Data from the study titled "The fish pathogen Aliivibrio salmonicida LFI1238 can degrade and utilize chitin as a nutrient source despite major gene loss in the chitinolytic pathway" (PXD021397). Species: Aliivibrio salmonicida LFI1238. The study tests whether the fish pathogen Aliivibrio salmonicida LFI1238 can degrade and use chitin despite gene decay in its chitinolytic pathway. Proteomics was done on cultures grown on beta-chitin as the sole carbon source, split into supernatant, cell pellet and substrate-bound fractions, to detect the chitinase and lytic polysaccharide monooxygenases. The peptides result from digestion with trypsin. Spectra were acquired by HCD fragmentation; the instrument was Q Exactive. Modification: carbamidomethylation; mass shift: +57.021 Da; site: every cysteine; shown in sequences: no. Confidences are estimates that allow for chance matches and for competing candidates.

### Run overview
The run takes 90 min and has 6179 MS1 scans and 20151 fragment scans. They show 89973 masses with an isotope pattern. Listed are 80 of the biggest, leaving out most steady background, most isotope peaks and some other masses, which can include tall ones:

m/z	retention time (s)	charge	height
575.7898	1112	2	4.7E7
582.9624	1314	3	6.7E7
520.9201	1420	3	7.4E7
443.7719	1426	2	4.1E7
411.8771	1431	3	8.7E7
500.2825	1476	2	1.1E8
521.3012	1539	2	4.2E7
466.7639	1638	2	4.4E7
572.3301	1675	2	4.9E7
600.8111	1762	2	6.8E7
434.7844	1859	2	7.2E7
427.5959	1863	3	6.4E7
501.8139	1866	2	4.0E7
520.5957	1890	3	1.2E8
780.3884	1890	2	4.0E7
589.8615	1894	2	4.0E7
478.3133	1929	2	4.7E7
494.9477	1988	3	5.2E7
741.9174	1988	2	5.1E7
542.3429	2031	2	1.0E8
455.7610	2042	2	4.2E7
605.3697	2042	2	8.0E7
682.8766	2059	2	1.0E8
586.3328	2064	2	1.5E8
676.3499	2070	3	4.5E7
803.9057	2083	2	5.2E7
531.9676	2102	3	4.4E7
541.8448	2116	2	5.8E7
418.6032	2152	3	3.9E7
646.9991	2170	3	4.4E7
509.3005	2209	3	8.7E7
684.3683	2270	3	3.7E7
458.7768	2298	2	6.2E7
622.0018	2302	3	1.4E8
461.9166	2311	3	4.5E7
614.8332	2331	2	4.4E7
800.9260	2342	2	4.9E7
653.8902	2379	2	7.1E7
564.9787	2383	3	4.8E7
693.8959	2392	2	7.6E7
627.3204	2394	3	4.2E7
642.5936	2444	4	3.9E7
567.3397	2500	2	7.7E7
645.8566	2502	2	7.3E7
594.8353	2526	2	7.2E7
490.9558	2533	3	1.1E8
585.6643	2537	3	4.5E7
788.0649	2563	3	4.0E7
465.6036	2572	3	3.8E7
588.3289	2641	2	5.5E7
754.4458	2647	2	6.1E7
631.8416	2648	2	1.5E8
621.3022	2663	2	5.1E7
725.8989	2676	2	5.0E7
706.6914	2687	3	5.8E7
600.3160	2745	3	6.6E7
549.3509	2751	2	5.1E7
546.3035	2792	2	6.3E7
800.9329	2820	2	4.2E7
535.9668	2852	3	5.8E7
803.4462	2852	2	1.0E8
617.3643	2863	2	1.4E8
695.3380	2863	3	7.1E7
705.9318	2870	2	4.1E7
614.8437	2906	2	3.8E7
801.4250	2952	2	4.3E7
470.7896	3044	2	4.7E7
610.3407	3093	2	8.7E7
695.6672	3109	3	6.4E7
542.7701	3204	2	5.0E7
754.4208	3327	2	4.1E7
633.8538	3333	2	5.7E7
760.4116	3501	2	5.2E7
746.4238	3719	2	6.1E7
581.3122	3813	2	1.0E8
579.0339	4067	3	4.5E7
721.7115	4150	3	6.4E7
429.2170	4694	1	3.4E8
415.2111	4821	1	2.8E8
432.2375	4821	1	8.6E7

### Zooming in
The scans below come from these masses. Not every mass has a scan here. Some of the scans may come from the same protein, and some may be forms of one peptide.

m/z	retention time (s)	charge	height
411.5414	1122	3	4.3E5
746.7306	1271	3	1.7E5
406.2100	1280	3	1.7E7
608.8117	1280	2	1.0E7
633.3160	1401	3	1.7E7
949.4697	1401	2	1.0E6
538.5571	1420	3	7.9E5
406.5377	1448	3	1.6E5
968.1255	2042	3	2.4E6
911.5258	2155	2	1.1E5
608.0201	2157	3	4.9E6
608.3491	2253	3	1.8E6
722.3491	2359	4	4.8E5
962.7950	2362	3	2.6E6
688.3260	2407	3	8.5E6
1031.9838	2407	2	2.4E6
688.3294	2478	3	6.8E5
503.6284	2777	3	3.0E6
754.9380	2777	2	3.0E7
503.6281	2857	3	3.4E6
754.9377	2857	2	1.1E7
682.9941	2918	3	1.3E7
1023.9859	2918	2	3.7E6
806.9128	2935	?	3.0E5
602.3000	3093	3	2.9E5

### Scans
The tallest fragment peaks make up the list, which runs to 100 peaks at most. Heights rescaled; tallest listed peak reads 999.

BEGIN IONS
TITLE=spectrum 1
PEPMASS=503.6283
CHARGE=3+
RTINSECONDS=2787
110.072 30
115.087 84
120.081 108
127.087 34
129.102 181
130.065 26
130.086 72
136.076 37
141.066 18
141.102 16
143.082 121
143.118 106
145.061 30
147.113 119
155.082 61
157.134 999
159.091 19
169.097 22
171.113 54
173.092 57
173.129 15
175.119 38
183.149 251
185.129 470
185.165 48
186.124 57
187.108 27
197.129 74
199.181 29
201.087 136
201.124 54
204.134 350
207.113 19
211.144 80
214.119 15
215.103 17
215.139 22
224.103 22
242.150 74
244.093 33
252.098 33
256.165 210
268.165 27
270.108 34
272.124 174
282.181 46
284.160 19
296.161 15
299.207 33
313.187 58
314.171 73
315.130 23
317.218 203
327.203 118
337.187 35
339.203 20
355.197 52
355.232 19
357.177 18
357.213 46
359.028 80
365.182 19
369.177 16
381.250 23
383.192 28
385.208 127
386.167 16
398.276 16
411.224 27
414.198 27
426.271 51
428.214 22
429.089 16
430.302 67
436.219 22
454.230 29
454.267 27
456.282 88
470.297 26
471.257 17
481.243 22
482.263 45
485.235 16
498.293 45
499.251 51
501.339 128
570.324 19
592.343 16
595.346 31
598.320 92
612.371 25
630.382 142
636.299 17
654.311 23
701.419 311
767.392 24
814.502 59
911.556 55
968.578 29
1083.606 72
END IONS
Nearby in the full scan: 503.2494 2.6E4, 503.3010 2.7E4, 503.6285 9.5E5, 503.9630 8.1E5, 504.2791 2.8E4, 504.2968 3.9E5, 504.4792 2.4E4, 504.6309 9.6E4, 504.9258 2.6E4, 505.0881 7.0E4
Possible peptides: {"AIAAVN[+0.9840]GPIAEALIGK": "99%"}
Marked peaks: 115.09 is int. AA-28, 127.09 is int. GP-28, 129.10 is y1-18, 130.09 is y1-17, 143.08 is int. AA, 143.12 is int. AV-28, 147.11 is y1, 155.08 is int. GP, 157.13 is a2, 171.11 is int. AV, 173.09 is int. AE-28, 183.15 is int. PI-28, 185.13 is b2, 186.12 is y2-18, 187.11 is y2-17, 201.09 is int. AE, 204.13 is y2, 211.14 is int. PI, 215.10 is int. VN[+0.9840], 242.15 is int. AAV, 256.17 is b3, 268.17 is int. GPI, 270.11 is int. N[+0.9840]GP, 272.12 is int. VN[+0.9840]G, 282.18 is int. PIA, 296.16 is int. IAE-18, 299.21 is y3-18, 314.17 is int. IAE, 317.22 is y3, 327.20 is b4, 339.20 is int. GPIA, 355.23 is int. IAAV, 357.18 is int. AAVN[+0.9840], 369.18 is int. VN[+0.9840]GP, 383.19 is int. N[+0.9840]GPI, 385.21 is int. IAEA, 398.28 is a5, 411.22 is int. PIAE, 426.27 is b5, 430.30 is y4, 456.28 is y9^2+, 482.26 is int. PIAEA, 501.34 is y5, 570.32 is a7, 595.35 is int. PIAEAL, 598.32 is b7, 612.37 is y6-18, 630.38 is y6, 701.42 is y7, 814.50 is y8, 911.56 is y9, 968.58 is y10, 1083.61 is y11

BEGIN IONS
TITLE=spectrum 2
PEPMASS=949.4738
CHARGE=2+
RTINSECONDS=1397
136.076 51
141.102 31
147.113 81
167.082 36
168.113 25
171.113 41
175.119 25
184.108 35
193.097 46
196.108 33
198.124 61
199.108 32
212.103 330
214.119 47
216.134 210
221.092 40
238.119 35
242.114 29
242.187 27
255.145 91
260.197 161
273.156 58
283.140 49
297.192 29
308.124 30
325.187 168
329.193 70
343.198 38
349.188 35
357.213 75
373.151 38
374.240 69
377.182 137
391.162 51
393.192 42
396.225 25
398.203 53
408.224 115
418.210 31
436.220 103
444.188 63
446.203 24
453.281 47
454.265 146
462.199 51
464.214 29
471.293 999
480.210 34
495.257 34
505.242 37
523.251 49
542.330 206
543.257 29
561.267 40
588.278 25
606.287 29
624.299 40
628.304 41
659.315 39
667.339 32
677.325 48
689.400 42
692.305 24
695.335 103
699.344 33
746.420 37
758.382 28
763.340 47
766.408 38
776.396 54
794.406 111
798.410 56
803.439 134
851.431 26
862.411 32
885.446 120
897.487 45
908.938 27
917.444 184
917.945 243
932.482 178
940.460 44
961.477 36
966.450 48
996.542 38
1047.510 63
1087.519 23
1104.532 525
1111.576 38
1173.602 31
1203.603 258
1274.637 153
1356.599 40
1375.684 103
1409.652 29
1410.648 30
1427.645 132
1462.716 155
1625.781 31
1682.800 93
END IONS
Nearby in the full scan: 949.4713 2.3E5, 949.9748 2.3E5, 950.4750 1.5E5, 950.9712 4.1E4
Possible peptides: {"SKGYSTAVGDEGGFAPNLK": "99%"}
Marked peaks: 136.08 is Y immonium, 147.11 is y1, 171.11 is int. AV, 184.11 is int. PN-28, 193.10 is int. GY-28, 198.12 is b2-18, 199.11 is b2-17, 212.10 is int. PN, 216.13 is b2, 221.09 is int. GY, 242.19 is y2-18, 255.15 is b3-18, 260.20 is y2, 273.16 is b3, 283.14 is int. APN, 308.12 is int. GYS, 325.19 is int. PNL, 349.19 is int. KGY, 357.21 is y3-17, 374.24 is y3, 391.16 is int. EGGF, 396.23 is int. APNL, 408.22 is a4, 418.21 is b4-18, 436.22 is b4, 453.28 is y4-18, 454.27 is y4-17, 471.29 is y4, 495.26 is a5, 505.24 is b5-18, 523.25 is b5, 542.33 is y5, 606.29 is b6-18, 624.30 is b6, 667.34 is a7, 677.33 is b7-18, 689.40 is y6, 695.34 is b7, 746.42 is y7, 766.41 is a8, 776.40 is b8-18, 794.41 is b8, 803.44 is y8, 851.43 is b9, 932.48 is y9, 940.46 is p-18^2+, 966.45 is b10, 1047.51 is y10, 1104.53 is y11, 1203.60 is y12, 1274.64 is y13, 1356.60 is b14, 1375.68 is y14, 1427.65 is b15, 1462.72 is y15, 1625.78 is y16, 1682.80 is y17

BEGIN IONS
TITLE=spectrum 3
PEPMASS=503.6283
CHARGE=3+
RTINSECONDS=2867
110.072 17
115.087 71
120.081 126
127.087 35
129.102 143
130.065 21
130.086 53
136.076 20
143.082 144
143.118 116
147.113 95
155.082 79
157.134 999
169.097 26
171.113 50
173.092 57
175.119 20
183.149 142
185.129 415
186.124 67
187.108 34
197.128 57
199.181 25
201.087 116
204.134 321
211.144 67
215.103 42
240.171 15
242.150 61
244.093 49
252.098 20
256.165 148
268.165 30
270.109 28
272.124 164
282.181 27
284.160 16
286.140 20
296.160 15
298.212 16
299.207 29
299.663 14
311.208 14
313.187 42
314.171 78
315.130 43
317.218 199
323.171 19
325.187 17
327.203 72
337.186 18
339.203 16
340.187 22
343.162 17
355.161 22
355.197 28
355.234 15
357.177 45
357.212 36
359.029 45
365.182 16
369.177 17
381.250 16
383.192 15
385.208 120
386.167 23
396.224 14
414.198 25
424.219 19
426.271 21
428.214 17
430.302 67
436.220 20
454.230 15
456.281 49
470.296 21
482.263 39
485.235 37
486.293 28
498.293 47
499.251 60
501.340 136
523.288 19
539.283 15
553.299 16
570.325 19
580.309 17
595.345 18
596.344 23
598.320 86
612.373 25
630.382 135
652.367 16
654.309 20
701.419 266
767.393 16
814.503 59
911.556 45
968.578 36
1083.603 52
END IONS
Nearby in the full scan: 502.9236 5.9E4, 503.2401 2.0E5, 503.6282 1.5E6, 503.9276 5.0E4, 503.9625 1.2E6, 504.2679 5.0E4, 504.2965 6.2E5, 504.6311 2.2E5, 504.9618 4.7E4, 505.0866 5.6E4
Same precursor as scan 1. The peaks in common include that scan's y5, y6, y7, y8, y9, y9^2+, y10 and y11.
Possible peptides: {"AIAAVN[+0.9840]GPIAEALIGK": "99%"}
Marked peaks: 115.09 is int. AA-28, 127.09 is int. GP-28, 129.10 is y1-18, 130.09 is y1-17, 143.08 is int. AA, 143.12 is int. AV-28, 147.11 is y1, 155.08 is int. GP, 157.13 is a2, 171.11 is int. AV, 173.09 is int. AE-28, 183.15 is int. PI-28, 185.13 is b2, 186.12 is y2-18, 187.11 is y2-17, 201.09 is int. AE, 204.13 is y2, 211.14 is int. PI, 215.10 is int. VN[+0.9840], 242.15 is int. AAV, 256.17 is b3, 268.17 is int. GPI, 270.11 is int. N[+0.9840]GP, 272.12 is int. VN[+0.9840]G, 282.18 is int. PIA, 286.14 is int. AVN[+0.9840], 296.16 is int. IAE-18, 298.21 is int. ALI, 299.21 is y3-18, 314.17 is int. IAE, 317.22 is y3, 327.20 is b4, 339.20 is int. GPIA, 343.16 is int. AVN[+0.9840]G, 355.23 is int. IAAV, 357.18 is int. AAVN[+0.9840], 369.18 is int. VN[+0.9840]GP, 383.19 is int. N[+0.9840]GPI, 385.21 is int. IAEA, 426.27 is b5, 430.30 is y4, 456.28 is y9^2+, 482.26 is int. PIAEA, 501.34 is y5, 523.29 is b6-18, 570.33 is a7, 580.31 is b7-18, 595.35 is int. PIAEAL, 598.32 is b7, 612.37 is y6-18, 630.38 is y6, 701.42 is y7, 814.50 is y8, 911.56 is y9, 968.58 is y10, 1083.60 is y11

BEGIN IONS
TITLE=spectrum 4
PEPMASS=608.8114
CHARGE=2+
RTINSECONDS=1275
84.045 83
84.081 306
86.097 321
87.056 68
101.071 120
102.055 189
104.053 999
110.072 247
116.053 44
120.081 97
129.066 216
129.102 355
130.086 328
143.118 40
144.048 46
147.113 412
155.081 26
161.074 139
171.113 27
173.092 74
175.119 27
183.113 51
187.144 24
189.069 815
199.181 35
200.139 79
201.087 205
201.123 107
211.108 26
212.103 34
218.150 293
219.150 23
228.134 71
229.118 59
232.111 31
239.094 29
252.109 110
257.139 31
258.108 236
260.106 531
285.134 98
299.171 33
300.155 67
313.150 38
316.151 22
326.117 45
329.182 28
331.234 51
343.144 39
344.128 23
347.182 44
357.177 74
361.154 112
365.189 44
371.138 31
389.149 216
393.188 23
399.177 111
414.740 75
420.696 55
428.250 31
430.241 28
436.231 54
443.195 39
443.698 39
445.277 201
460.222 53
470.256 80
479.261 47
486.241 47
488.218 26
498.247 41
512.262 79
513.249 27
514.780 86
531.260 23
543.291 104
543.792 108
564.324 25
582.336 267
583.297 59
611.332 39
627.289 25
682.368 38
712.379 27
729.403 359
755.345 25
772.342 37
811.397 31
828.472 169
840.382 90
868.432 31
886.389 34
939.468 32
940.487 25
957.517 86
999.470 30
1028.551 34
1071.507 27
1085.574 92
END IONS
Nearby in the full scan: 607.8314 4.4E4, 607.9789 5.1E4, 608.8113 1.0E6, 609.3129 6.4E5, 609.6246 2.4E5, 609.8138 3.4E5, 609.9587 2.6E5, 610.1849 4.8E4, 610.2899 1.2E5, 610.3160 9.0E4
Possible peptides: {"MGAEVFHNLAK": "99%"}
Marked peaks: 84.05 is E-18 immonium, 84.08 is K-17 immonium, 86.10 is L/I immonium, 87.06 is N immonium, 101.07 is int. GA-28, 102.06 is E immonium, 104.05 is M immonium, 110.07 is H immonium, 120.08 is F immonium, 129.07 is int. GA, 129.10 is y1-18, 130.09 is y1-17, 147.11 is y1, 161.07 is a2, 173.09 is int. AE-28, 189.07 is b2, 200.14 is y2-18, 201.09 is int. AE, 201.12 is y2-17, 211.11 is int. EV-18, 218.15 is y2, 228.13 is int. NL, 229.12 is int. EV, 232.11 is a3, 252.11 is int. HN, 257.14 is int. FH-28, 258.11 is int. GAE, 260.11 is b3, 285.13 is int. FH, 299.17 is int. NLA, 300.16 is int. AEV, 331.23 is y3, 357.18 is int. GAEV, 361.15 is a4, 371.14 is b4-18, 389.15 is b4, 399.18 is int. FHN, 414.74 is y7^2+, 428.25 is y4-17, 436.23 is int. HNLA, 443.70 is b8^2+, 445.28 is y4, 460.22 is a5, 470.26 is y8-18^2+, 479.26 is y8^2+, 488.22 is b5, 498.25 is int. VFHN, 512.26 is int. FHNL, 513.25 is int. EVFH, 514.78 is y9^2+, 543.29 is y10^2+, 543.79 is y10^2+ M+1, 582.34 is y5, 712.38 is y6-17, 729.40 is y6, 772.34 is b7, 828.47 is y7, 886.39 is b8, 940.49 is y8-17, 957.52 is y8, 999.47 is b9, 1028.55 is y9, 1085.57 is y10

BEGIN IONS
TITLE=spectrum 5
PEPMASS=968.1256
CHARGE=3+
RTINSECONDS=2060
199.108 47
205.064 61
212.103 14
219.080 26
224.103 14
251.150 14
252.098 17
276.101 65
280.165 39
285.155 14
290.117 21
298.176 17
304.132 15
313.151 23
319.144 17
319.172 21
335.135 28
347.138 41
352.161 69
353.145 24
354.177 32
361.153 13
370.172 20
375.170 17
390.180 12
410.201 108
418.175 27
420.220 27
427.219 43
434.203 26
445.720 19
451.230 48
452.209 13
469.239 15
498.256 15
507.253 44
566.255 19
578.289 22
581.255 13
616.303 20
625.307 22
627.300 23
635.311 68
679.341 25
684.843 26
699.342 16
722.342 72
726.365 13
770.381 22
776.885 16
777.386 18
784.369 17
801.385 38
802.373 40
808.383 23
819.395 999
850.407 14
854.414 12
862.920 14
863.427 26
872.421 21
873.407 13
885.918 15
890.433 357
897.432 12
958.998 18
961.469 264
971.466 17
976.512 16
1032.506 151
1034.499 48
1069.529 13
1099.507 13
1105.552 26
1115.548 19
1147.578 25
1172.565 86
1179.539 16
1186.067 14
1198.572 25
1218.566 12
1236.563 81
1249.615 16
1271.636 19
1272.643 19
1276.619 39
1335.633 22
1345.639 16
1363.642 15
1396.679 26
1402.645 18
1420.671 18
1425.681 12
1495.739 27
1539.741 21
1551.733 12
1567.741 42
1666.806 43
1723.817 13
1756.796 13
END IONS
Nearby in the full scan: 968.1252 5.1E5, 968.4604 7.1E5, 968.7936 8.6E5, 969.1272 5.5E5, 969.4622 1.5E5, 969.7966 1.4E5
Possible peptides: {"GNPTVEAEVHLESGFVGM[+15.9949]AAAPSGASTGSR": "99%"}
Marked peaks: 199.11 is int. PT, 205.06 is int. GM[+15.9949], 212.10 is int. NP, 219.08 is int. M[+15.9949]A, 251.15 is int. HL, 252.10 is b3-17, 276.10 is int. GM[+15.9949]A, 280.17 is int. PTV-18, 290.12 is int. M[+15.9949]AA, 298.18 is int. PTV, 304.13 is int. VGM[+15.9949], 313.15 is int. NPT, 319.17 is y3, 347.14 is int. GM[+15.9949]AA, 352.16 is b4-18, 353.15 is b4-17, 361.15 is int. M[+15.9949]AAA, 370.17 is b4, 375.17 is int. VGM[+15.9949]A, 410.20 is y9^2+, 420.22 is y4, 427.22 is int. PTVE, 445.72 is y10^2+, 451.23 is b5-18, 452.21 is b5-17, 469.24 is b5, 498.26 is int. PTVEA, 507.25 is y5, 578.29 is y6, 581.26 is b6-17, 627.30 is int. PTVEAE, 635.31 is y7, 722.34 is y8, 784.37 is b15^2+, 801.39 is y9-18, 802.37 is y9-17, 819.40 is y9, 872.42 is y10-18, 873.41 is y10-17, 890.43 is y10, 897.43 is b9, 961.47 is y11, 1032.51 is y12, 1034.50 is b10, 1115.55 is y13-64, 1147.58 is b11, 1172.57 is y14-64, 1179.54 is y13, 1198.57 is b25^2+, 1236.56 is y14, 1271.64 is y15-64, 1272.64 is y15-64 M+1, 1276.62 is b12, 1335.63 is y15, 1345.64 is b13-18, 1363.64 is b13, 1420.67 is b14, 1539.74 is a15, 1567.74 is b15, 1666.81 is b16, 1723.82 is b17

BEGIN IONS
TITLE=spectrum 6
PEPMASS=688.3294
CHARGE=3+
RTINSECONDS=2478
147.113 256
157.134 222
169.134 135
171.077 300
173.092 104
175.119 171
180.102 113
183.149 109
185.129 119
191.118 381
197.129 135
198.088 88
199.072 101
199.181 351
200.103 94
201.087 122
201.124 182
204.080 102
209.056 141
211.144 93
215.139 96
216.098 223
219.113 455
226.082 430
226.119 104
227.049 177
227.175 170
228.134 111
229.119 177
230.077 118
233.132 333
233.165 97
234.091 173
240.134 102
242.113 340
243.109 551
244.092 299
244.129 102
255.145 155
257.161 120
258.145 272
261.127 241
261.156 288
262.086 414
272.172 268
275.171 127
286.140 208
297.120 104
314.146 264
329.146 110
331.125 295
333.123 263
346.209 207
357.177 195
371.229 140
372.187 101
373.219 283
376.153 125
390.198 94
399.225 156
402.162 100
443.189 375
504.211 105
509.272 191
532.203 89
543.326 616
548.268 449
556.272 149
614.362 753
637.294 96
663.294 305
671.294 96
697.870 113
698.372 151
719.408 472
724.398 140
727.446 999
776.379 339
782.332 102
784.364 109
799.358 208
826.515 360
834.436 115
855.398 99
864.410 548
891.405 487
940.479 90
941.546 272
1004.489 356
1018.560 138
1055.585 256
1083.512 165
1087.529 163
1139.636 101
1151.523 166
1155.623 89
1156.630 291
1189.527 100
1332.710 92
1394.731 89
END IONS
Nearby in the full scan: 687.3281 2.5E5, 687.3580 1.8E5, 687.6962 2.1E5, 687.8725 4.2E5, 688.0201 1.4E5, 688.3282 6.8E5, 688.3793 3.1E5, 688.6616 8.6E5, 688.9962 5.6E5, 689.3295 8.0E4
Possible peptides: {"NQAEIDQIM[+15.9949]IDLDGTENK": "90%"}
Marked peaks: 147.11 is y1, 226.08 is b2-17, 243.11 is b2, 244.13 is y2-17, 261.16 is y2, 286.14 is int. LDG, 297.12 is b3-17, 314.15 is b3, 329.15 is int. QAE, 357.18 is int. IDQ, 372.19 is y3-18, 376.15 is int. M[+15.9949]ID, 390.20 is y3, 402.16 is int. GTEN, 443.19 is b4, 504.21 is int. DQIM[+15.9949], 548.27 is y5, 556.27 is b5, 663.29 is y6, 671.29 is b6, 776.38 is y7, 782.33 is b7-17, 799.36 is b7, 891.41 is y8, 1004.49 is y9, 1087.53 is y10-64, 1151.52 is y10
Apparently also in the isolation window: FATNDVLAGLTPR (2+), giving 175.12 is y1, 219.11 is b2, 272.17 is y2, 373.22 is y3, 543.33 is y5, 614.36 is y6, 727.45 is y7, 826.52 is y8, 941.55 is y9, 1055.59 is y10, 1156.63 is y11

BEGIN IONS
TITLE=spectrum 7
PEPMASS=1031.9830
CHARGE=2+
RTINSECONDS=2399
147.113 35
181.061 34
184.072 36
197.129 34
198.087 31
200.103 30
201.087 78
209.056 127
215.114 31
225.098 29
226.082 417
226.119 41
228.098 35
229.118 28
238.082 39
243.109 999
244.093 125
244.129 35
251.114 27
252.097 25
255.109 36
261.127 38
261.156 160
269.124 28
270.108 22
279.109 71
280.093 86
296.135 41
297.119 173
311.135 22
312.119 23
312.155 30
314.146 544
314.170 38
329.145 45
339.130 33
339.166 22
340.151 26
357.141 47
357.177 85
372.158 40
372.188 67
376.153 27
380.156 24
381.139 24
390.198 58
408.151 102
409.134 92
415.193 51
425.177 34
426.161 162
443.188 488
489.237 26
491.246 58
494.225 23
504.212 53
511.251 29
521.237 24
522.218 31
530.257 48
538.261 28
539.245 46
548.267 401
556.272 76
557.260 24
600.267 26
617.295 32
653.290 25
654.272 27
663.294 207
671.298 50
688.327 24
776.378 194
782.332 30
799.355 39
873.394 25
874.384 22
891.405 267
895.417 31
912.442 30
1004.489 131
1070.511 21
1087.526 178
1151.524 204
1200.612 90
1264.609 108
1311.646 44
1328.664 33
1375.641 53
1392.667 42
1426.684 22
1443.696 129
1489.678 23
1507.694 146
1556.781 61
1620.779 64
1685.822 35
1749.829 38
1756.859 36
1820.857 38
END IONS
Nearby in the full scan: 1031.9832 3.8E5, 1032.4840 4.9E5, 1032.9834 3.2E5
The same neutral mass as scan 6, in a different charge state. Recurring here: scan 6's y2, y3, y5, y6, y7, y8, y9 and y10.
Possible peptides: {"NQAEIDQIM[+15.9949]IDLDGTENK": "99%"}
Marked peaks: 147.11 is y1, 200.10 is int. QA, 201.09 is int. AE, 215.11 is a2, 225.10 is b2-18, 226.08 is b2-17, 229.12 is int. ID, 243.11 is b2, 244.09 is int. DQ, 244.13 is y2-17, 261.13 is int. IM[+15.9949], 261.16 is y2, 296.14 is b3-18, 297.12 is b3-17, 311.14 is int. QAE-18, 314.15 is b3, 314.17 is int. AEI, 329.15 is int. QAE, 357.18 is int. IDQ, 372.19 is y3-18, 376.15 is int. M[+15.9949]ID, 390.20 is y3, 415.19 is a4, 425.18 is b4-18, 426.16 is b4-17, 443.19 is b4, 489.24 is int. IM[+15.9949]ID, 491.25 is y4, 504.21 is int. DQIM[+15.9949], 530.26 is y5-18, 538.26 is b5-18, 539.25 is b5-17, 548.27 is y5, 556.27 is b5, 653.29 is b6-18, 654.27 is b6-17, 663.29 is y6, 671.30 is b6, 688.33 is y12-17^2+, 776.38 is y7, 782.33 is b7-17, 799.36 is b7, 873.39 is y8-18, 874.38 is y8-17, 891.41 is y8, 895.42 is b8-17, 912.44 is b8, 1004.49 is y9, 1087.53 is y10-64, 1151.52 is y10, 1200.61 is y11-64, 1264.61 is y11, 1328.66 is y12-64, 1375.64 is y12-17, 1392.67 is y12, 1443.70 is y13-64, 1489.68 is y13-18, 1507.69 is y13, 1556.78 is y14-64, 1620.78 is y14, 1685.82 is y15-64, 1749.83 is y15, 1756.86 is y16-64, 1820.86 is y16

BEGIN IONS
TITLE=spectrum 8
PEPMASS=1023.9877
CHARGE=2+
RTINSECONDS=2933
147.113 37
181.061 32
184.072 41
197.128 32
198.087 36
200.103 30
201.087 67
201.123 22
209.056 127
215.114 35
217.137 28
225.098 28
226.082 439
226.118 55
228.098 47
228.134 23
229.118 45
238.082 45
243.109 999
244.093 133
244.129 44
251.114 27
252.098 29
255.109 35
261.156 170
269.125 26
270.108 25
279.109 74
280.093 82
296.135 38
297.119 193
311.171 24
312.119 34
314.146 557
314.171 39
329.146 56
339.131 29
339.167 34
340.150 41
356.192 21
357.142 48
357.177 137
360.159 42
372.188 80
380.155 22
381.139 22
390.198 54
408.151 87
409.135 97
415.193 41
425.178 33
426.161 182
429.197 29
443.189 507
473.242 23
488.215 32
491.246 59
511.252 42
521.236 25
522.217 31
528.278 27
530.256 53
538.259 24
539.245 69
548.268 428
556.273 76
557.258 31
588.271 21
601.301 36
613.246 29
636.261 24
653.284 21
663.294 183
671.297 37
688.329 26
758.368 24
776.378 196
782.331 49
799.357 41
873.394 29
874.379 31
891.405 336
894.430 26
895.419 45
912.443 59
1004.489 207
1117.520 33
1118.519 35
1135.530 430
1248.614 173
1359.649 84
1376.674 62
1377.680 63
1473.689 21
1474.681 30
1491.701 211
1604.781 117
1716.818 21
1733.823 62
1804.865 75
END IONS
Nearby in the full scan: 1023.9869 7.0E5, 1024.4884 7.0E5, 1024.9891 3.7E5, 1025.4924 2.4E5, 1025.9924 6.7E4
Compared with scan 7, the neutral mass is about 15.99 Da lighter. Recurring here: scan 7's y2, y3, y4, y5, y6, y7, y8 and y9. Moved by the same mass: that scan's y10 to 1135.53, y11 to 1248.61, y12 to 1376.67, y13 to 1491.70, y14 to 1604.78.
Possible peptides: {"NQAEIDQIMIDLDGTENK": "99%"}
Marked peaks: 147.11 is y1, 200.10 is int. QA, 201.09 is int. AE, 201.12 is int. ID-28, 215.11 is a2, 225.10 is b2-18, 226.08 is b2-17, 229.12 is int. ID, 243.11 is b2, 244.09 is int. DQ, 244.13 is y2-17, 261.16 is y2, 296.14 is b3-18, 297.12 is b3-17, 314.15 is b3, 314.17 is int. AEI, 329.15 is int. QAE, 357.18 is int. IDQ, 360.16 is int. MID, 372.19 is y3-18, 390.20 is y3, 415.19 is a4, 425.18 is b4-18, 426.16 is b4-17, 429.20 is int. AEID, 443.19 is b4, 473.24 is int. IMID, 488.22 is int. DQIM, 491.25 is y4, 528.28 is a5, 530.26 is y5-18, 538.26 is b5-18, 539.25 is b5-17, 548.27 is y5, 556.27 is b5, 653.28 is b6-18, 663.29 is y6, 671.30 is b6, 758.37 is y7-18, 776.38 is y7, 782.33 is b7-17, 799.36 is b7, 873.39 is y8-18, 874.38 is y8-17, 891.41 is y8, 894.43 is b8-18, 895.42 is b8-17, 912.44 is b8, 1004.49 is y9, 1117.52 is y10-18, 1118.52 is y10-18 M+1, 1135.53 is y10, 1248.61 is y11, 1359.65 is y12-17, 1376.67 is y12, 1377.68 is y12 M+1, 1473.69 is y13-18, 1474.68 is y13-17, 1491.70 is y13, 1604.78 is y14, 1733.82 is y15, 1804.87 is y16

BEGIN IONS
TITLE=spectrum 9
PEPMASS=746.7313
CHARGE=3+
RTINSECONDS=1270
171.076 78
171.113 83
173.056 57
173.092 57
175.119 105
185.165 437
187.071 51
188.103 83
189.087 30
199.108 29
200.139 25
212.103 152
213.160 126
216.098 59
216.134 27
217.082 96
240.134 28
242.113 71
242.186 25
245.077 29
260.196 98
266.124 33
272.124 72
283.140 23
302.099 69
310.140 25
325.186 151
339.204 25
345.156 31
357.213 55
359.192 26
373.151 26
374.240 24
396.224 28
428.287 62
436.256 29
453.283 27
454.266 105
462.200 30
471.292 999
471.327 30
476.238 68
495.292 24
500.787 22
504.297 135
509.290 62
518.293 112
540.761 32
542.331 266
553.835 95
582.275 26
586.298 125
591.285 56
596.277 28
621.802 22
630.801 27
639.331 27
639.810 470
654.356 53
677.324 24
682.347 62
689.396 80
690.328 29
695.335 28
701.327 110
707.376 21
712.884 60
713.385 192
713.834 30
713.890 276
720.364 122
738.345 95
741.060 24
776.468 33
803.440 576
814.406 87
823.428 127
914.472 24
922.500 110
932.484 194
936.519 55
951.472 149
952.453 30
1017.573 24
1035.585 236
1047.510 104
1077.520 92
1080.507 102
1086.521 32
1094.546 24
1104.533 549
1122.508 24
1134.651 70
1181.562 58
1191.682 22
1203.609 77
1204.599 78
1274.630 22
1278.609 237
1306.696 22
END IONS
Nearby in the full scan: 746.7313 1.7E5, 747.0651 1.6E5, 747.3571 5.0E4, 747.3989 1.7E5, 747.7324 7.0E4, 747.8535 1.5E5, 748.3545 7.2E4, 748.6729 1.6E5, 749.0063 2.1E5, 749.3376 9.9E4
Relative to scan 2, this peptide measures about 340.24 Da heavier. The peaks in common include that scan's y5, y6, y8, y9, y10, y11, y12 and y13. Shifted by that mass: that scan's b4 to 776.47 (b7 here), b7 to 1035.59 (b10 here), b8 to 1134.65 (b11 here), b9 to 1191.68 (b12 here), b10 to 1306.70 (b13 here).
Possible peptides: {"VLKSKGYSTAVGDEGGFAPNLK": "99%"}
Marked peaks: 171.08 is int. ST-18, 171.11 is int. AV, 173.06 is int. GD, 173.09 is int. TA, 185.17 is a2, 187.07 is int. EG, 189.09 is int. ST, 212.10 is int. PN, 213.16 is b2, 216.13 is int. KS, 217.08 is int. DE-28, 242.19 is y2-18, 245.08 is int. DE, 260.20 is y2, 272.12 is int. VGD, 283.14 is int. APN, 302.10 is int. GDE, 325.19 is int. PNL, 357.21 is y3-17, 359.19 is int. STAV, 374.24 is y3, 396.22 is int. APNL, 428.29 is b4, 453.28 is y4-18, 454.27 is y4-17, 471.29 is y4, 509.29 is b10-18^2+, 518.29 is b10^2+, 542.33 is y5, 689.40 is y6, 741.06 is p-17^3+, 776.47 is b7, 803.44 is y8, 914.47 is y9-18, 932.48 is y9, 1017.57 is b10-18, 1035.59 is b10, 1047.51 is y10, 1086.52 is y11-18, 1104.53 is y11, 1134.65 is b11, 1191.68 is b12, 1203.61 is y12, 1274.63 is y13, 1306.70 is b13

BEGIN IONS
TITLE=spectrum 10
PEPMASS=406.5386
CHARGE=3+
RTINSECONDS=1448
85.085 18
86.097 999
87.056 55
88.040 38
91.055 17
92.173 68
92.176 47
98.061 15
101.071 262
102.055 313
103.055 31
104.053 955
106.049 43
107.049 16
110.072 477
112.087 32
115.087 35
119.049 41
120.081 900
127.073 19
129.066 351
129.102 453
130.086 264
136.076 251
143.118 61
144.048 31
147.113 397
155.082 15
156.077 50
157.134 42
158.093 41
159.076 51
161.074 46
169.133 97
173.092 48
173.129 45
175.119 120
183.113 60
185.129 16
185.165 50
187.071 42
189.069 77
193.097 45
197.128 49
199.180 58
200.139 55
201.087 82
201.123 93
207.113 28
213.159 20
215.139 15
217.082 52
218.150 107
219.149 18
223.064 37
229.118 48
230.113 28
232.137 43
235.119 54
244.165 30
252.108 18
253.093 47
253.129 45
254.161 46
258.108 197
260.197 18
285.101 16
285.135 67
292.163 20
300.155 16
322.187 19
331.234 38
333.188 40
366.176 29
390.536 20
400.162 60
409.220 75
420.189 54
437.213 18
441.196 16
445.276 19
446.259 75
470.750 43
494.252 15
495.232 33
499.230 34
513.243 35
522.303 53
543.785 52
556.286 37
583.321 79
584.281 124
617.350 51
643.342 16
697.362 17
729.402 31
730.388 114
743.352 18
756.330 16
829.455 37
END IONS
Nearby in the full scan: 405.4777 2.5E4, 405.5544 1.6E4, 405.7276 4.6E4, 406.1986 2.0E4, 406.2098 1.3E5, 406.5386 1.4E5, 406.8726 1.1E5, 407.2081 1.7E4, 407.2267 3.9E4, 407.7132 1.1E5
Relative to scan 4, this peptide measures about 0.99 Da heavier. The peaks in common include that scan's b2, y1, y2 and y3. Shifted by that mass, divided by the ion's charge: that scan's y4 to 446.26, y5 to 583.32, y6 to 730.39, y7 to 829.46, y10^2+ to 543.79.
Possible peptides: {"MGAEVFHN[+0.9840]LAK": "98%"}
Marked peaks: 86.10 is L/I immonium, 101.07 is int. GA-28, 102.06 is E immonium, 104.05 is M immonium, 110.07 is H immonium, 120.08 is F immonium, 129.07 is int. GA, 129.10 is y1-18, 130.09 is y1-17, 147.11 is y1, 157.13 is int. LA-28, 161.07 is a2, 173.09 is int. AE-28, 185.13 is int. LA, 189.07 is b2, 200.14 is y2-18, 201.09 is int. AE, 201.12 is y2-17, 218.15 is y2, 229.12 is int. EV, 253.09 is int. HN[+0.9840], 258.11 is int. GAE, 285.14 is int. FH, 292.16 is y5^2+, 300.16 is int. AEV, 331.23 is y3, 366.18 is int. HN[+0.9840]L, 400.16 is int. FHN[+0.9840], 437.21 is int. HN[+0.9840]LA, 446.26 is y4, 470.75 is y8-18^2+, 499.23 is int. VFHN[+0.9840], 513.24 is int. EVFH, 543.79 is y10^2+, 583.32 is y5, 730.39 is y6, 829.46 is y7

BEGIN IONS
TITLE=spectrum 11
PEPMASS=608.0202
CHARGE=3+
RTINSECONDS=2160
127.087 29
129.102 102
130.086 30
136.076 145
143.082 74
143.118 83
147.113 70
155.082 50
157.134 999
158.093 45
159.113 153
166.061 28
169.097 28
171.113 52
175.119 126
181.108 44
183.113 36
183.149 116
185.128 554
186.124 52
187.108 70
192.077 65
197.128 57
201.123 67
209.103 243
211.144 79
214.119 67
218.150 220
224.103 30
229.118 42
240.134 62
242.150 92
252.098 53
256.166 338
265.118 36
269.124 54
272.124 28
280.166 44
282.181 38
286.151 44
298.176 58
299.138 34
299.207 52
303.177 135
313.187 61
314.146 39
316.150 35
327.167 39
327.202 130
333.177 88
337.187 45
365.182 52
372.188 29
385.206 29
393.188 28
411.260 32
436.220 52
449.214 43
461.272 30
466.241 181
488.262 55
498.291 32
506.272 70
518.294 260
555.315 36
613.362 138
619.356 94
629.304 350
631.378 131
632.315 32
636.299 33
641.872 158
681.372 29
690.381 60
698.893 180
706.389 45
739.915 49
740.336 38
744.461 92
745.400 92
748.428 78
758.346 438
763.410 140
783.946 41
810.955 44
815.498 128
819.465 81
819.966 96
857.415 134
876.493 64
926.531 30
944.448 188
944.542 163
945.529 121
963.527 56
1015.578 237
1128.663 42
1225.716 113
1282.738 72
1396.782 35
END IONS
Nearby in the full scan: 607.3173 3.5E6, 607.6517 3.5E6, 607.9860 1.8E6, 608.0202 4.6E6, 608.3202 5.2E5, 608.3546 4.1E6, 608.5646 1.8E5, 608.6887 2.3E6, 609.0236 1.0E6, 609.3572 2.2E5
Relative to scan 1, this peptide measures about 313.18 Da heavier. The peaks in common include that scan's b2, b3, b4 and y1. Shifted by that mass: scan 1's y11 to 1396.78 (y14 here).
Possible peptides: {"AIAAVNGPIAEALIGKDAK": "99%"}
Marked peaks: 127.09 is int. GP-28, 129.10 is y1-18, 130.09 is y1-17, 143.08 is int. AA, 143.12 is int. AV-28, 147.11 is y1, 155.08 is int. GP, 157.13 is a2, 171.11 is int. AV, 183.15 is int. PI-28, 185.13 is b2, 186.12 is int. GK, 201.12 is y2-17, 211.14 is int. PI, 214.12 is int. VN, 218.15 is y2, 242.15 is int. AAV, 256.17 is b3, 269.12 is int. NGP, 272.12 is int. AEA, 282.18 is int. PIA, 299.21 is a4, 316.15 is y3-17, 327.20 is b4, 333.18 is y3, 372.19 is int. GKDA, 385.21 is int. IAEA, 461.27 is y4, 518.29 is y5, 613.36 is y12^2+, 631.38 is y6, 641.87 is y13^2+, 690.38 is y14-17^2+, 698.89 is y14^2+, 739.92 is y15-17^2+, 744.46 is y7, 748.43 is y15^2+, 783.95 is y16^2+, 810.96 is y17-17^2+, 815.50 is y8, 819.47 is y17^2+, 819.97 is y17^2+ M+1, 926.53 is y9-18, 944.54 is y9, 1015.58 is y10, 1128.66 is y11, 1225.72 is y12, 1282.74 is y13, 1396.78 is y14
Apparently also in the isolation window: AHPSLLSGLSVEYYGAR (3+), giving 175.12 is y1, 209.10 is b2, 303.18 is y3, 393.19 is b4, 466.24 is y4, 506.27 is b5, 619.36 is b6, 629.30 is y5, 706.39 is b7, 758.35 is y6, 763.41 is b8, 857.42 is y7, 876.49 is b9, 944.45 is y8, 963.53 is b10

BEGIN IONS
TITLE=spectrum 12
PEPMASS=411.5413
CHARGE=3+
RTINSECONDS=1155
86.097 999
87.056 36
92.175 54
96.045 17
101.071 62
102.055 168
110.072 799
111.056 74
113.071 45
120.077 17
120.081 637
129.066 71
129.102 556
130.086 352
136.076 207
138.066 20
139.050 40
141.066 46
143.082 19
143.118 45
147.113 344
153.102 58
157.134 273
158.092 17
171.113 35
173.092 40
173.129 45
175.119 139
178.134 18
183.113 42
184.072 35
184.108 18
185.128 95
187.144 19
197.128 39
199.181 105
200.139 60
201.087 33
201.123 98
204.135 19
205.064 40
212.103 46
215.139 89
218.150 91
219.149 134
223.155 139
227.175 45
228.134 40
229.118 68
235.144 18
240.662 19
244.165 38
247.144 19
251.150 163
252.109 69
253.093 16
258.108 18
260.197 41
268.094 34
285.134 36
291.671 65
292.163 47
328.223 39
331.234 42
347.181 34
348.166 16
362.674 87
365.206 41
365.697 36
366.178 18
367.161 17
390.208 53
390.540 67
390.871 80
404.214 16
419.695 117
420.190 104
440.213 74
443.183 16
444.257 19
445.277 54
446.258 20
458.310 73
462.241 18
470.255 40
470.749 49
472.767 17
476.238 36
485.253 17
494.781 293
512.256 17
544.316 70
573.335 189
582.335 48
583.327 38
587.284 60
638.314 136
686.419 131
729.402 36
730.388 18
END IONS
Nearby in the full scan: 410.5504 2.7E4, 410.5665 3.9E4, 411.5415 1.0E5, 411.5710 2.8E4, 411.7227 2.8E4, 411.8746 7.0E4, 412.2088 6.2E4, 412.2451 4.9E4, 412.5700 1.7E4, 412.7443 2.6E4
Relative to scan 4, the neutral mass is about 15.99 Da heavier. Recurring here: that scan's y1, y2, y3, y4, y5 and y6. Shifted by that mass: that scan's b2 to 205.06.
Possible peptides: {"M[+15.9949]GAEVFHNLAK": "99%"}
Marked peaks: 86.10 is L/I immonium, 87.06 is N immonium, 101.07 is int. GA-28, 102.06 is E immonium, 110.07 is H immonium, 120.08 is F immonium, 129.07 is int. GA, 129.10 is y1-18, 130.09 is y1-17, 141.07 is b2-64, 147.11 is y1, 157.13 is int. LA-28, 173.09 is int. AE-28, 185.13 is int. LA, 200.14 is y2-18, 201.09 is int. AE, 201.12 is y2-17, 205.06 is b2, 212.10 is b3-64, 218.15 is y2, 219.15 is int. VF-28, 228.13 is int. NL, 229.12 is int. EV, 247.14 is int. VF, 252.11 is int. HN, 258.11 is int. GAE, 285.13 is int. FH, 291.67 is y5^2+, 331.23 is y3, 365.21 is y6^2+, 390.21 is p-64^3+, 390.54 is p-64^3+ M+1, 390.87 is p-64^3+ M+2, 440.21 is b5-64, 443.18 is b8-17^2+, 445.28 is y4, 470.26 is y8-18^2+, 470.75 is y8-17^2+, 582.34 is y5, 587.28 is b6-64, 729.40 is y6

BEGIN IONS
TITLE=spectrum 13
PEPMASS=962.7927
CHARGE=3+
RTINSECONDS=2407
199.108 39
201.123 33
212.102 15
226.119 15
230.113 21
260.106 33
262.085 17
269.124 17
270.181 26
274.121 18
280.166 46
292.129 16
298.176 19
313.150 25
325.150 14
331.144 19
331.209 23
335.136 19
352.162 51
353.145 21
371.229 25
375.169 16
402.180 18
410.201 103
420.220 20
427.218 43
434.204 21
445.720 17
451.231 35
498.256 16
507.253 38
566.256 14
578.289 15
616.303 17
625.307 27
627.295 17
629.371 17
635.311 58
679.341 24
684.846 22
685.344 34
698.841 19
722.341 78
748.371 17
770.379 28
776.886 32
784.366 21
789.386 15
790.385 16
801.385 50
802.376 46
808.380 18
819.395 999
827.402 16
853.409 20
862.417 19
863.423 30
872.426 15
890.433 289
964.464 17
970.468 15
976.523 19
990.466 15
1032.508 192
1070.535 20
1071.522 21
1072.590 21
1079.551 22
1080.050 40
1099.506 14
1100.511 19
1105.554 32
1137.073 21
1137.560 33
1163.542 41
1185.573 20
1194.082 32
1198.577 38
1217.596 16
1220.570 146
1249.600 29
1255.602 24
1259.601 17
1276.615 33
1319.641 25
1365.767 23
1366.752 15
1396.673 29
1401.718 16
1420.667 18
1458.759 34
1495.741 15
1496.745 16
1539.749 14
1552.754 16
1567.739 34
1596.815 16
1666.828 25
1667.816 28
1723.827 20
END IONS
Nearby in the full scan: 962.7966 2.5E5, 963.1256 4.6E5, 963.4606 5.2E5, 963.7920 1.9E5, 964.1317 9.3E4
Relative to scan 5, the neutral mass is about 16.00 Da lighter. The peaks in common include that scan's y6, y7, y8, y9, y9^2+, y10, y10^2+ and y12. Shifted by that mass: scan 5's y13 to 1163.54, y14 to 1220.57, y15 to 1319.64.
Possible peptides: {"GNPTVEAEVHLESGFVGMAAAPSGASTGSR": "90%"}
Marked peaks: 199.11 is int. PT, 201.12 is int. TV, 212.10 is int. NP, 260.11 is int. GMA, 269.12 is b3, 274.12 is int. MAA, 280.17 is int. PTV-18, 292.13 is int. SGF, 298.18 is int. PTV, 313.15 is int. NPT, 331.14 is int. GMAA, 352.16 is b4-18, 353.15 is b4-17, 410.20 is y9^2+, 420.22 is y4, 427.22 is int. PTVE, 445.72 is y10^2+, 451.23 is b5-18, 498.26 is int. PTVEA, 507.25 is y5, 578.29 is y6, 627.30 is int. PTVEAE, 635.31 is y7, 722.34 is y8, 784.37 is b15^2+, 801.39 is y9-18, 802.38 is y9-17, 819.40 is y9, 853.41 is b17-18^2+, 862.42 is b17^2+, 872.43 is y10-18, 890.43 is y10, 990.47 is b20-17^2+, 1032.51 is y12, 1163.54 is y13, 1220.57 is y14, 1259.60 is b12-17, 1276.62 is b12, 1319.64 is y15, 1420.67 is b14, 1539.75 is a15, 1567.74 is b15, 1723.83 is b17

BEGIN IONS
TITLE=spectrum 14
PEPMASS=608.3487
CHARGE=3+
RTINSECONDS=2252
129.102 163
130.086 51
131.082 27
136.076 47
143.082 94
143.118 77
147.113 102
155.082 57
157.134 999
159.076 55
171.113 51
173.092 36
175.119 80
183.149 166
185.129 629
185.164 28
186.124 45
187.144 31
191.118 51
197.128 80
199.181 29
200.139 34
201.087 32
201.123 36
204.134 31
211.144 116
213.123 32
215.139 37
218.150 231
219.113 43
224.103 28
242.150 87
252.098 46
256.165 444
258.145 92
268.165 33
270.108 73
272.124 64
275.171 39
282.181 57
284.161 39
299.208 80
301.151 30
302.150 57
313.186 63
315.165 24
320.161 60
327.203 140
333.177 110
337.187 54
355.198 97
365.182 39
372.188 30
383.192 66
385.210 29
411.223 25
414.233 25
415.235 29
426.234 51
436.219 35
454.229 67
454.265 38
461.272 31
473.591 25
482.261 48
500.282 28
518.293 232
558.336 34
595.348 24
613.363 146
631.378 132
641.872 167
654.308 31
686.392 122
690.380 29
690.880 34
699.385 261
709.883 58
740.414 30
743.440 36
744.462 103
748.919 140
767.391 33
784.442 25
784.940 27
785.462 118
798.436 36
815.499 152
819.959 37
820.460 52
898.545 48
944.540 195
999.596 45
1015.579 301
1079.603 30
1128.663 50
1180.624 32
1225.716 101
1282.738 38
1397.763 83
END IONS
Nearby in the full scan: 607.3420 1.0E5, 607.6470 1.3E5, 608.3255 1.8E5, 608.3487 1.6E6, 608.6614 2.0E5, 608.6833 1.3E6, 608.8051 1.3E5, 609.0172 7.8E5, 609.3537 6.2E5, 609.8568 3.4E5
Relative to scan 11, the neutral mass is about 0.99 Da heavier. Recurring here: that scan's y8, y9, y10, y11, y12, y12^2+, y13 and y13^2+. Moved by the same mass, divided by the ion's charge: scan 11's y14 to 1397.76, y14^2+ to 699.39, y15^2+ to 748.92, y16^2+ to 784.44, y17^2+ to 819.96.
Possible peptides: {"AIAAVN[+0.9840]GPIAEALIGKDAK": "99%"}
Marked peaks: 129.10 is y1-18, 130.09 is y1-17, 143.08 is int. AA, 143.12 is int. AV-28, 147.11 is y1, 155.08 is int. GP, 157.13 is a2, 171.11 is int. AV, 173.09 is int. AE-28, 183.15 is int. PI-28, 185.13 is b2, 186.12 is int. GK, 200.14 is y2-18, 201.09 is int. AE, 201.12 is y2-17, 211.14 is int. PI, 218.15 is y2, 242.15 is int. AAV, 256.17 is b3, 268.17 is int. GPI, 270.11 is int. N[+0.9840]GP, 272.12 is int. VN[+0.9840]G, 282.18 is int. PIA, 299.21 is a4, 301.15 is int. GKD, 315.17 is y3-18, 327.20 is b4, 333.18 is y3, 372.19 is int. GKDA, 383.19 is int. N[+0.9840]GPI, 385.21 is int. IAEA, 411.22 is int. PIAE, 414.23 is int. IGKD, 461.27 is y4, 482.26 is int. PIAEA, 500.28 is y5-18, 518.29 is y5, 595.35 is int. PIAEAL, 613.36 is y12^2+, 631.38 is y6, 641.87 is y13^2+, 690.38 is y14-18^2+, 690.88 is y14-18^2+ M+1, 699.39 is y14^2+, 740.41 is y15-17^2+, 744.46 is y7, 748.92 is y15^2+, 784.44 is y16^2+, 784.94 is y16^2+ M+1, 815.50 is y8, 819.96 is y17^2+, 820.46 is y17^2+ M+1, 944.54 is y9, 1015.58 is y10, 1128.66 is y11, 1225.72 is y12, 1282.74 is y13, 1397.76 is y14

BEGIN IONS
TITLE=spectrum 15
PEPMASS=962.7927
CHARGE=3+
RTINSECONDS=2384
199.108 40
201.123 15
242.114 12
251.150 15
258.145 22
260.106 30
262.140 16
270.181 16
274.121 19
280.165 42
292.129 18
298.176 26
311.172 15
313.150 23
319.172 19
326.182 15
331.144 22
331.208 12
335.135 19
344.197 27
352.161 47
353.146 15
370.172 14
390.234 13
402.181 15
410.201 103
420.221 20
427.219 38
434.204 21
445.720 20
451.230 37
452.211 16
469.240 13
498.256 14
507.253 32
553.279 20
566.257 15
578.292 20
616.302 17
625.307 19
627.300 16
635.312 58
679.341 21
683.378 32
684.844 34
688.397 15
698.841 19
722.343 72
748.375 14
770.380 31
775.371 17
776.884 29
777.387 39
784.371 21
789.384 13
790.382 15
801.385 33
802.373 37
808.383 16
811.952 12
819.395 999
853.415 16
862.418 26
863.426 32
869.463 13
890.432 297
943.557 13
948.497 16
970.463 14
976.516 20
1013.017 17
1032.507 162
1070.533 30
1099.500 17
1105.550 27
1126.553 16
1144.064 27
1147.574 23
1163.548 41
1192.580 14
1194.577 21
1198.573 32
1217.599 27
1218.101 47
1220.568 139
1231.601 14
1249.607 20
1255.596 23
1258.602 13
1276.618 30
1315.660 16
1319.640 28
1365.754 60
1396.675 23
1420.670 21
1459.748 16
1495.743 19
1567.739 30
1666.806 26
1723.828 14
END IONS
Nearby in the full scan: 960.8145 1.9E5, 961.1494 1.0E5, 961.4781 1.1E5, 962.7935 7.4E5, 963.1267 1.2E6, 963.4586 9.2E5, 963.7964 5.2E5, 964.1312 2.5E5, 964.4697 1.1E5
The same precursor as scan 13 and at about the same time. The peaks in common include that scan's y9, y9^2+, y10, y10^2+, y12, y13, y14 and y15.
Possible peptides: {"GNPTVEAEVHLESGFVGMAAAPSGASTGSR": "99%"}
Marked peaks: 199.11 is int. PT, 201.12 is int. TV, 242.11 is int. PSG, 251.15 is int. HL, 260.11 is int. GMA, 274.12 is int. MAA, 280.17 is int. PTV-18, 292.13 is int. SGF, 298.18 is int. PTV, 311.17 is int. AAAP, 313.15 is int. NPT, 319.17 is y3, 331.14 is int. GMAA, 352.16 is b4-18, 353.15 is b4-17, 370.17 is b4, 410.20 is y9^2+, 420.22 is y4, 427.22 is int. PTVE, 445.72 is y10^2+, 451.23 is b5-18, 452.21 is b5-17, 469.24 is b5, 498.26 is int. PTVEA, 507.25 is y5, 578.29 is y6, 627.30 is int. PTVEAE, 635.31 is y7, 722.34 is y8, 775.37 is b15-18^2+, 784.37 is b15^2+, 801.39 is y9-18, 802.37 is y9-17, 819.40 is y9, 853.42 is b17-18^2+, 862.42 is b17^2+, 890.43 is y10, 1032.51 is y12, 1147.57 is b11, 1163.55 is y13, 1220.57 is y14, 1258.60 is b12-18, 1276.62 is b12, 1319.64 is y15, 1420.67 is b14, 1567.74 is b15, 1666.81 is b16, 1723.83 is b17

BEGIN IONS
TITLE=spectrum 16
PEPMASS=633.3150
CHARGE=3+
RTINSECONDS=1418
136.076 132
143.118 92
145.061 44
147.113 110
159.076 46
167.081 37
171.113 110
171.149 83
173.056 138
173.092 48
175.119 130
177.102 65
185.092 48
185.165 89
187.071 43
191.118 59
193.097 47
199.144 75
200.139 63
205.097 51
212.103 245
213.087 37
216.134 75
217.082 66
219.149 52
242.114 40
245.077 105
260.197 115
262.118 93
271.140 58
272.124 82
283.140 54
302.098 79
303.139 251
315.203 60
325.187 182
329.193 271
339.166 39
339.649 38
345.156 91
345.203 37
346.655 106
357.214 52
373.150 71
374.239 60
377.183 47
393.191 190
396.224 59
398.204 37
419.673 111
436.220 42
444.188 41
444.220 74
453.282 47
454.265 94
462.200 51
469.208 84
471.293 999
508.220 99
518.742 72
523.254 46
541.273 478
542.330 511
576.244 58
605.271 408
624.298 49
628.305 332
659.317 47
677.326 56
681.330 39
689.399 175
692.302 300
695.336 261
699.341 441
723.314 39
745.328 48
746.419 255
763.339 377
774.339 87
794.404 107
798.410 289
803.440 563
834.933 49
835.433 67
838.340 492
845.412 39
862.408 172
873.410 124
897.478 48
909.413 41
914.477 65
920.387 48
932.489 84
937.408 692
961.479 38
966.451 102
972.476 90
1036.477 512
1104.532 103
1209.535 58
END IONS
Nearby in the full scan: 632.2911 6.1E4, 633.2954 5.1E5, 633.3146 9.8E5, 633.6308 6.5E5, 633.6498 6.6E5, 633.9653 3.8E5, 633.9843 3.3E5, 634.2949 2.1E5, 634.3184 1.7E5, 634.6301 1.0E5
Same neutral mass as scan 2, in a different charge state and at about the same time. The peaks in common include scan 2's y3, y4, y5, y6, y7, y8, y9 and y11.
Possible peptides: {"SKGYSTAVGDEGGFAPNLK": "99%"}
Marked peaks: 136.08 is Y immonium, 147.11 is y1, 216.13 is b2, 260.20 is y2, 262.12 is int. GGF, 272.12 is int. VGD, 283.14 is int. APN, 302.10 is int. GDE, 325.19 is int. PNL, 339.17 is b7-18^2+, 345.20 is y6^2+, 357.21 is y3-17, 374.24 is y3, 396.22 is int. APNL, 436.22 is b4, 453.28 is y4-18, 454.27 is y4-17, 471.29 is y4, 523.25 is b5, 542.33 is y5, 605.27 is b13^2+, 624.30 is b6, 677.33 is b7-18, 689.40 is y6, 695.34 is b7, 746.42 is y7, 794.40 is b8, 803.44 is y8, 914.48 is y9-18, 932.49 is y9, 966.45 is b10, 1104.53 is y11, 1209.54 is b13
Apparently also in the isolation window: KGEM[+15.9949]NFDVVVASPDAM[+15.9949]R (3+), giving 175.12 is y1, 393.19 is y3, 462.20 is b4, 508.22 is y4, 576.24 is b5, 692.30 is y6, 723.31 is b6, 763.34 is y7, 838.34 is b7, 862.41 is y8, 937.41 is b8, 961.48 is y9, 1036.48 is b9

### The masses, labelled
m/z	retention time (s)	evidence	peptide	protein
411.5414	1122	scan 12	M[+15.9949]GAEVFHNLAK	eno
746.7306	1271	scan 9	VLKSKGYSTAVGDEGGFAPNLK	eno
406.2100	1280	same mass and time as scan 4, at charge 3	MGAEVFHNLAK	eno
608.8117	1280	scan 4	MGAEVFHNLAK	eno
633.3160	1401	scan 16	SKGYSTAVGDEGGFAPNLK	eno
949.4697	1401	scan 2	SKGYSTAVGDEGGFAPNLK	eno
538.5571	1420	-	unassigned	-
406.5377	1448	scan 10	MGAEVFHN[+0.9840]LAK	eno
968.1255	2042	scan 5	GNPTVEAEVHLESGFVGM[+15.9949]AAAPSGASTGSR	eno
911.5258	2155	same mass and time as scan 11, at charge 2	AIAAVNGPIAEALIGKDAK	eno
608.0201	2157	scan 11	AIAAVNGPIAEALIGKDAK	eno
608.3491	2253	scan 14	AIAAVN[+0.9840]GPIAEALIGKDAK	eno
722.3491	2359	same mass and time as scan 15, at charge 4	GNPTVEAEVHLESGFVGMAAAPSGASTGSR	eno
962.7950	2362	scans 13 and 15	GNPTVEAEVHLESGFVGMAAAPSGASTGSR	eno
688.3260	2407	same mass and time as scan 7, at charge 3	NQAEIDQIM[+15.9949]IDLDGTENK	eno
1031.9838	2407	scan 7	NQAEIDQIM[+15.9949]IDLDGTENK	eno
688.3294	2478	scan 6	NQAEIDQIM[+15.9949]IDLDGTENK	eno
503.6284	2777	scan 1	AIAAVN[+0.9840]GPIAEALIGK	eno
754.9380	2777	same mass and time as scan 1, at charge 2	AIAAVN[+0.9840]GPIAEALIGK	eno
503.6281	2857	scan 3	AIAAVN[+0.9840]GPIAEALIGK	eno
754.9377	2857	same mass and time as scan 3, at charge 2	AIAAVN[+0.9840]GPIAEALIGK	eno
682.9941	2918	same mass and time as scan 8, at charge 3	NQAEIDQIMIDLDGTENK	eno
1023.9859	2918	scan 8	NQAEIDQIMIDLDGTENK	eno
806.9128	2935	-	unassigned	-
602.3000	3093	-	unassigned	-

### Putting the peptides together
- Scans 1, 2, 3, 4, 5, 6, 7, 8, 9, 10, 11, 12, 13, 14, 15 and 16: 7 peptides of Enolase (eno, B6EKL8). These scans cover residues 17-46, 67-103 and 185-217 of its 432 residues.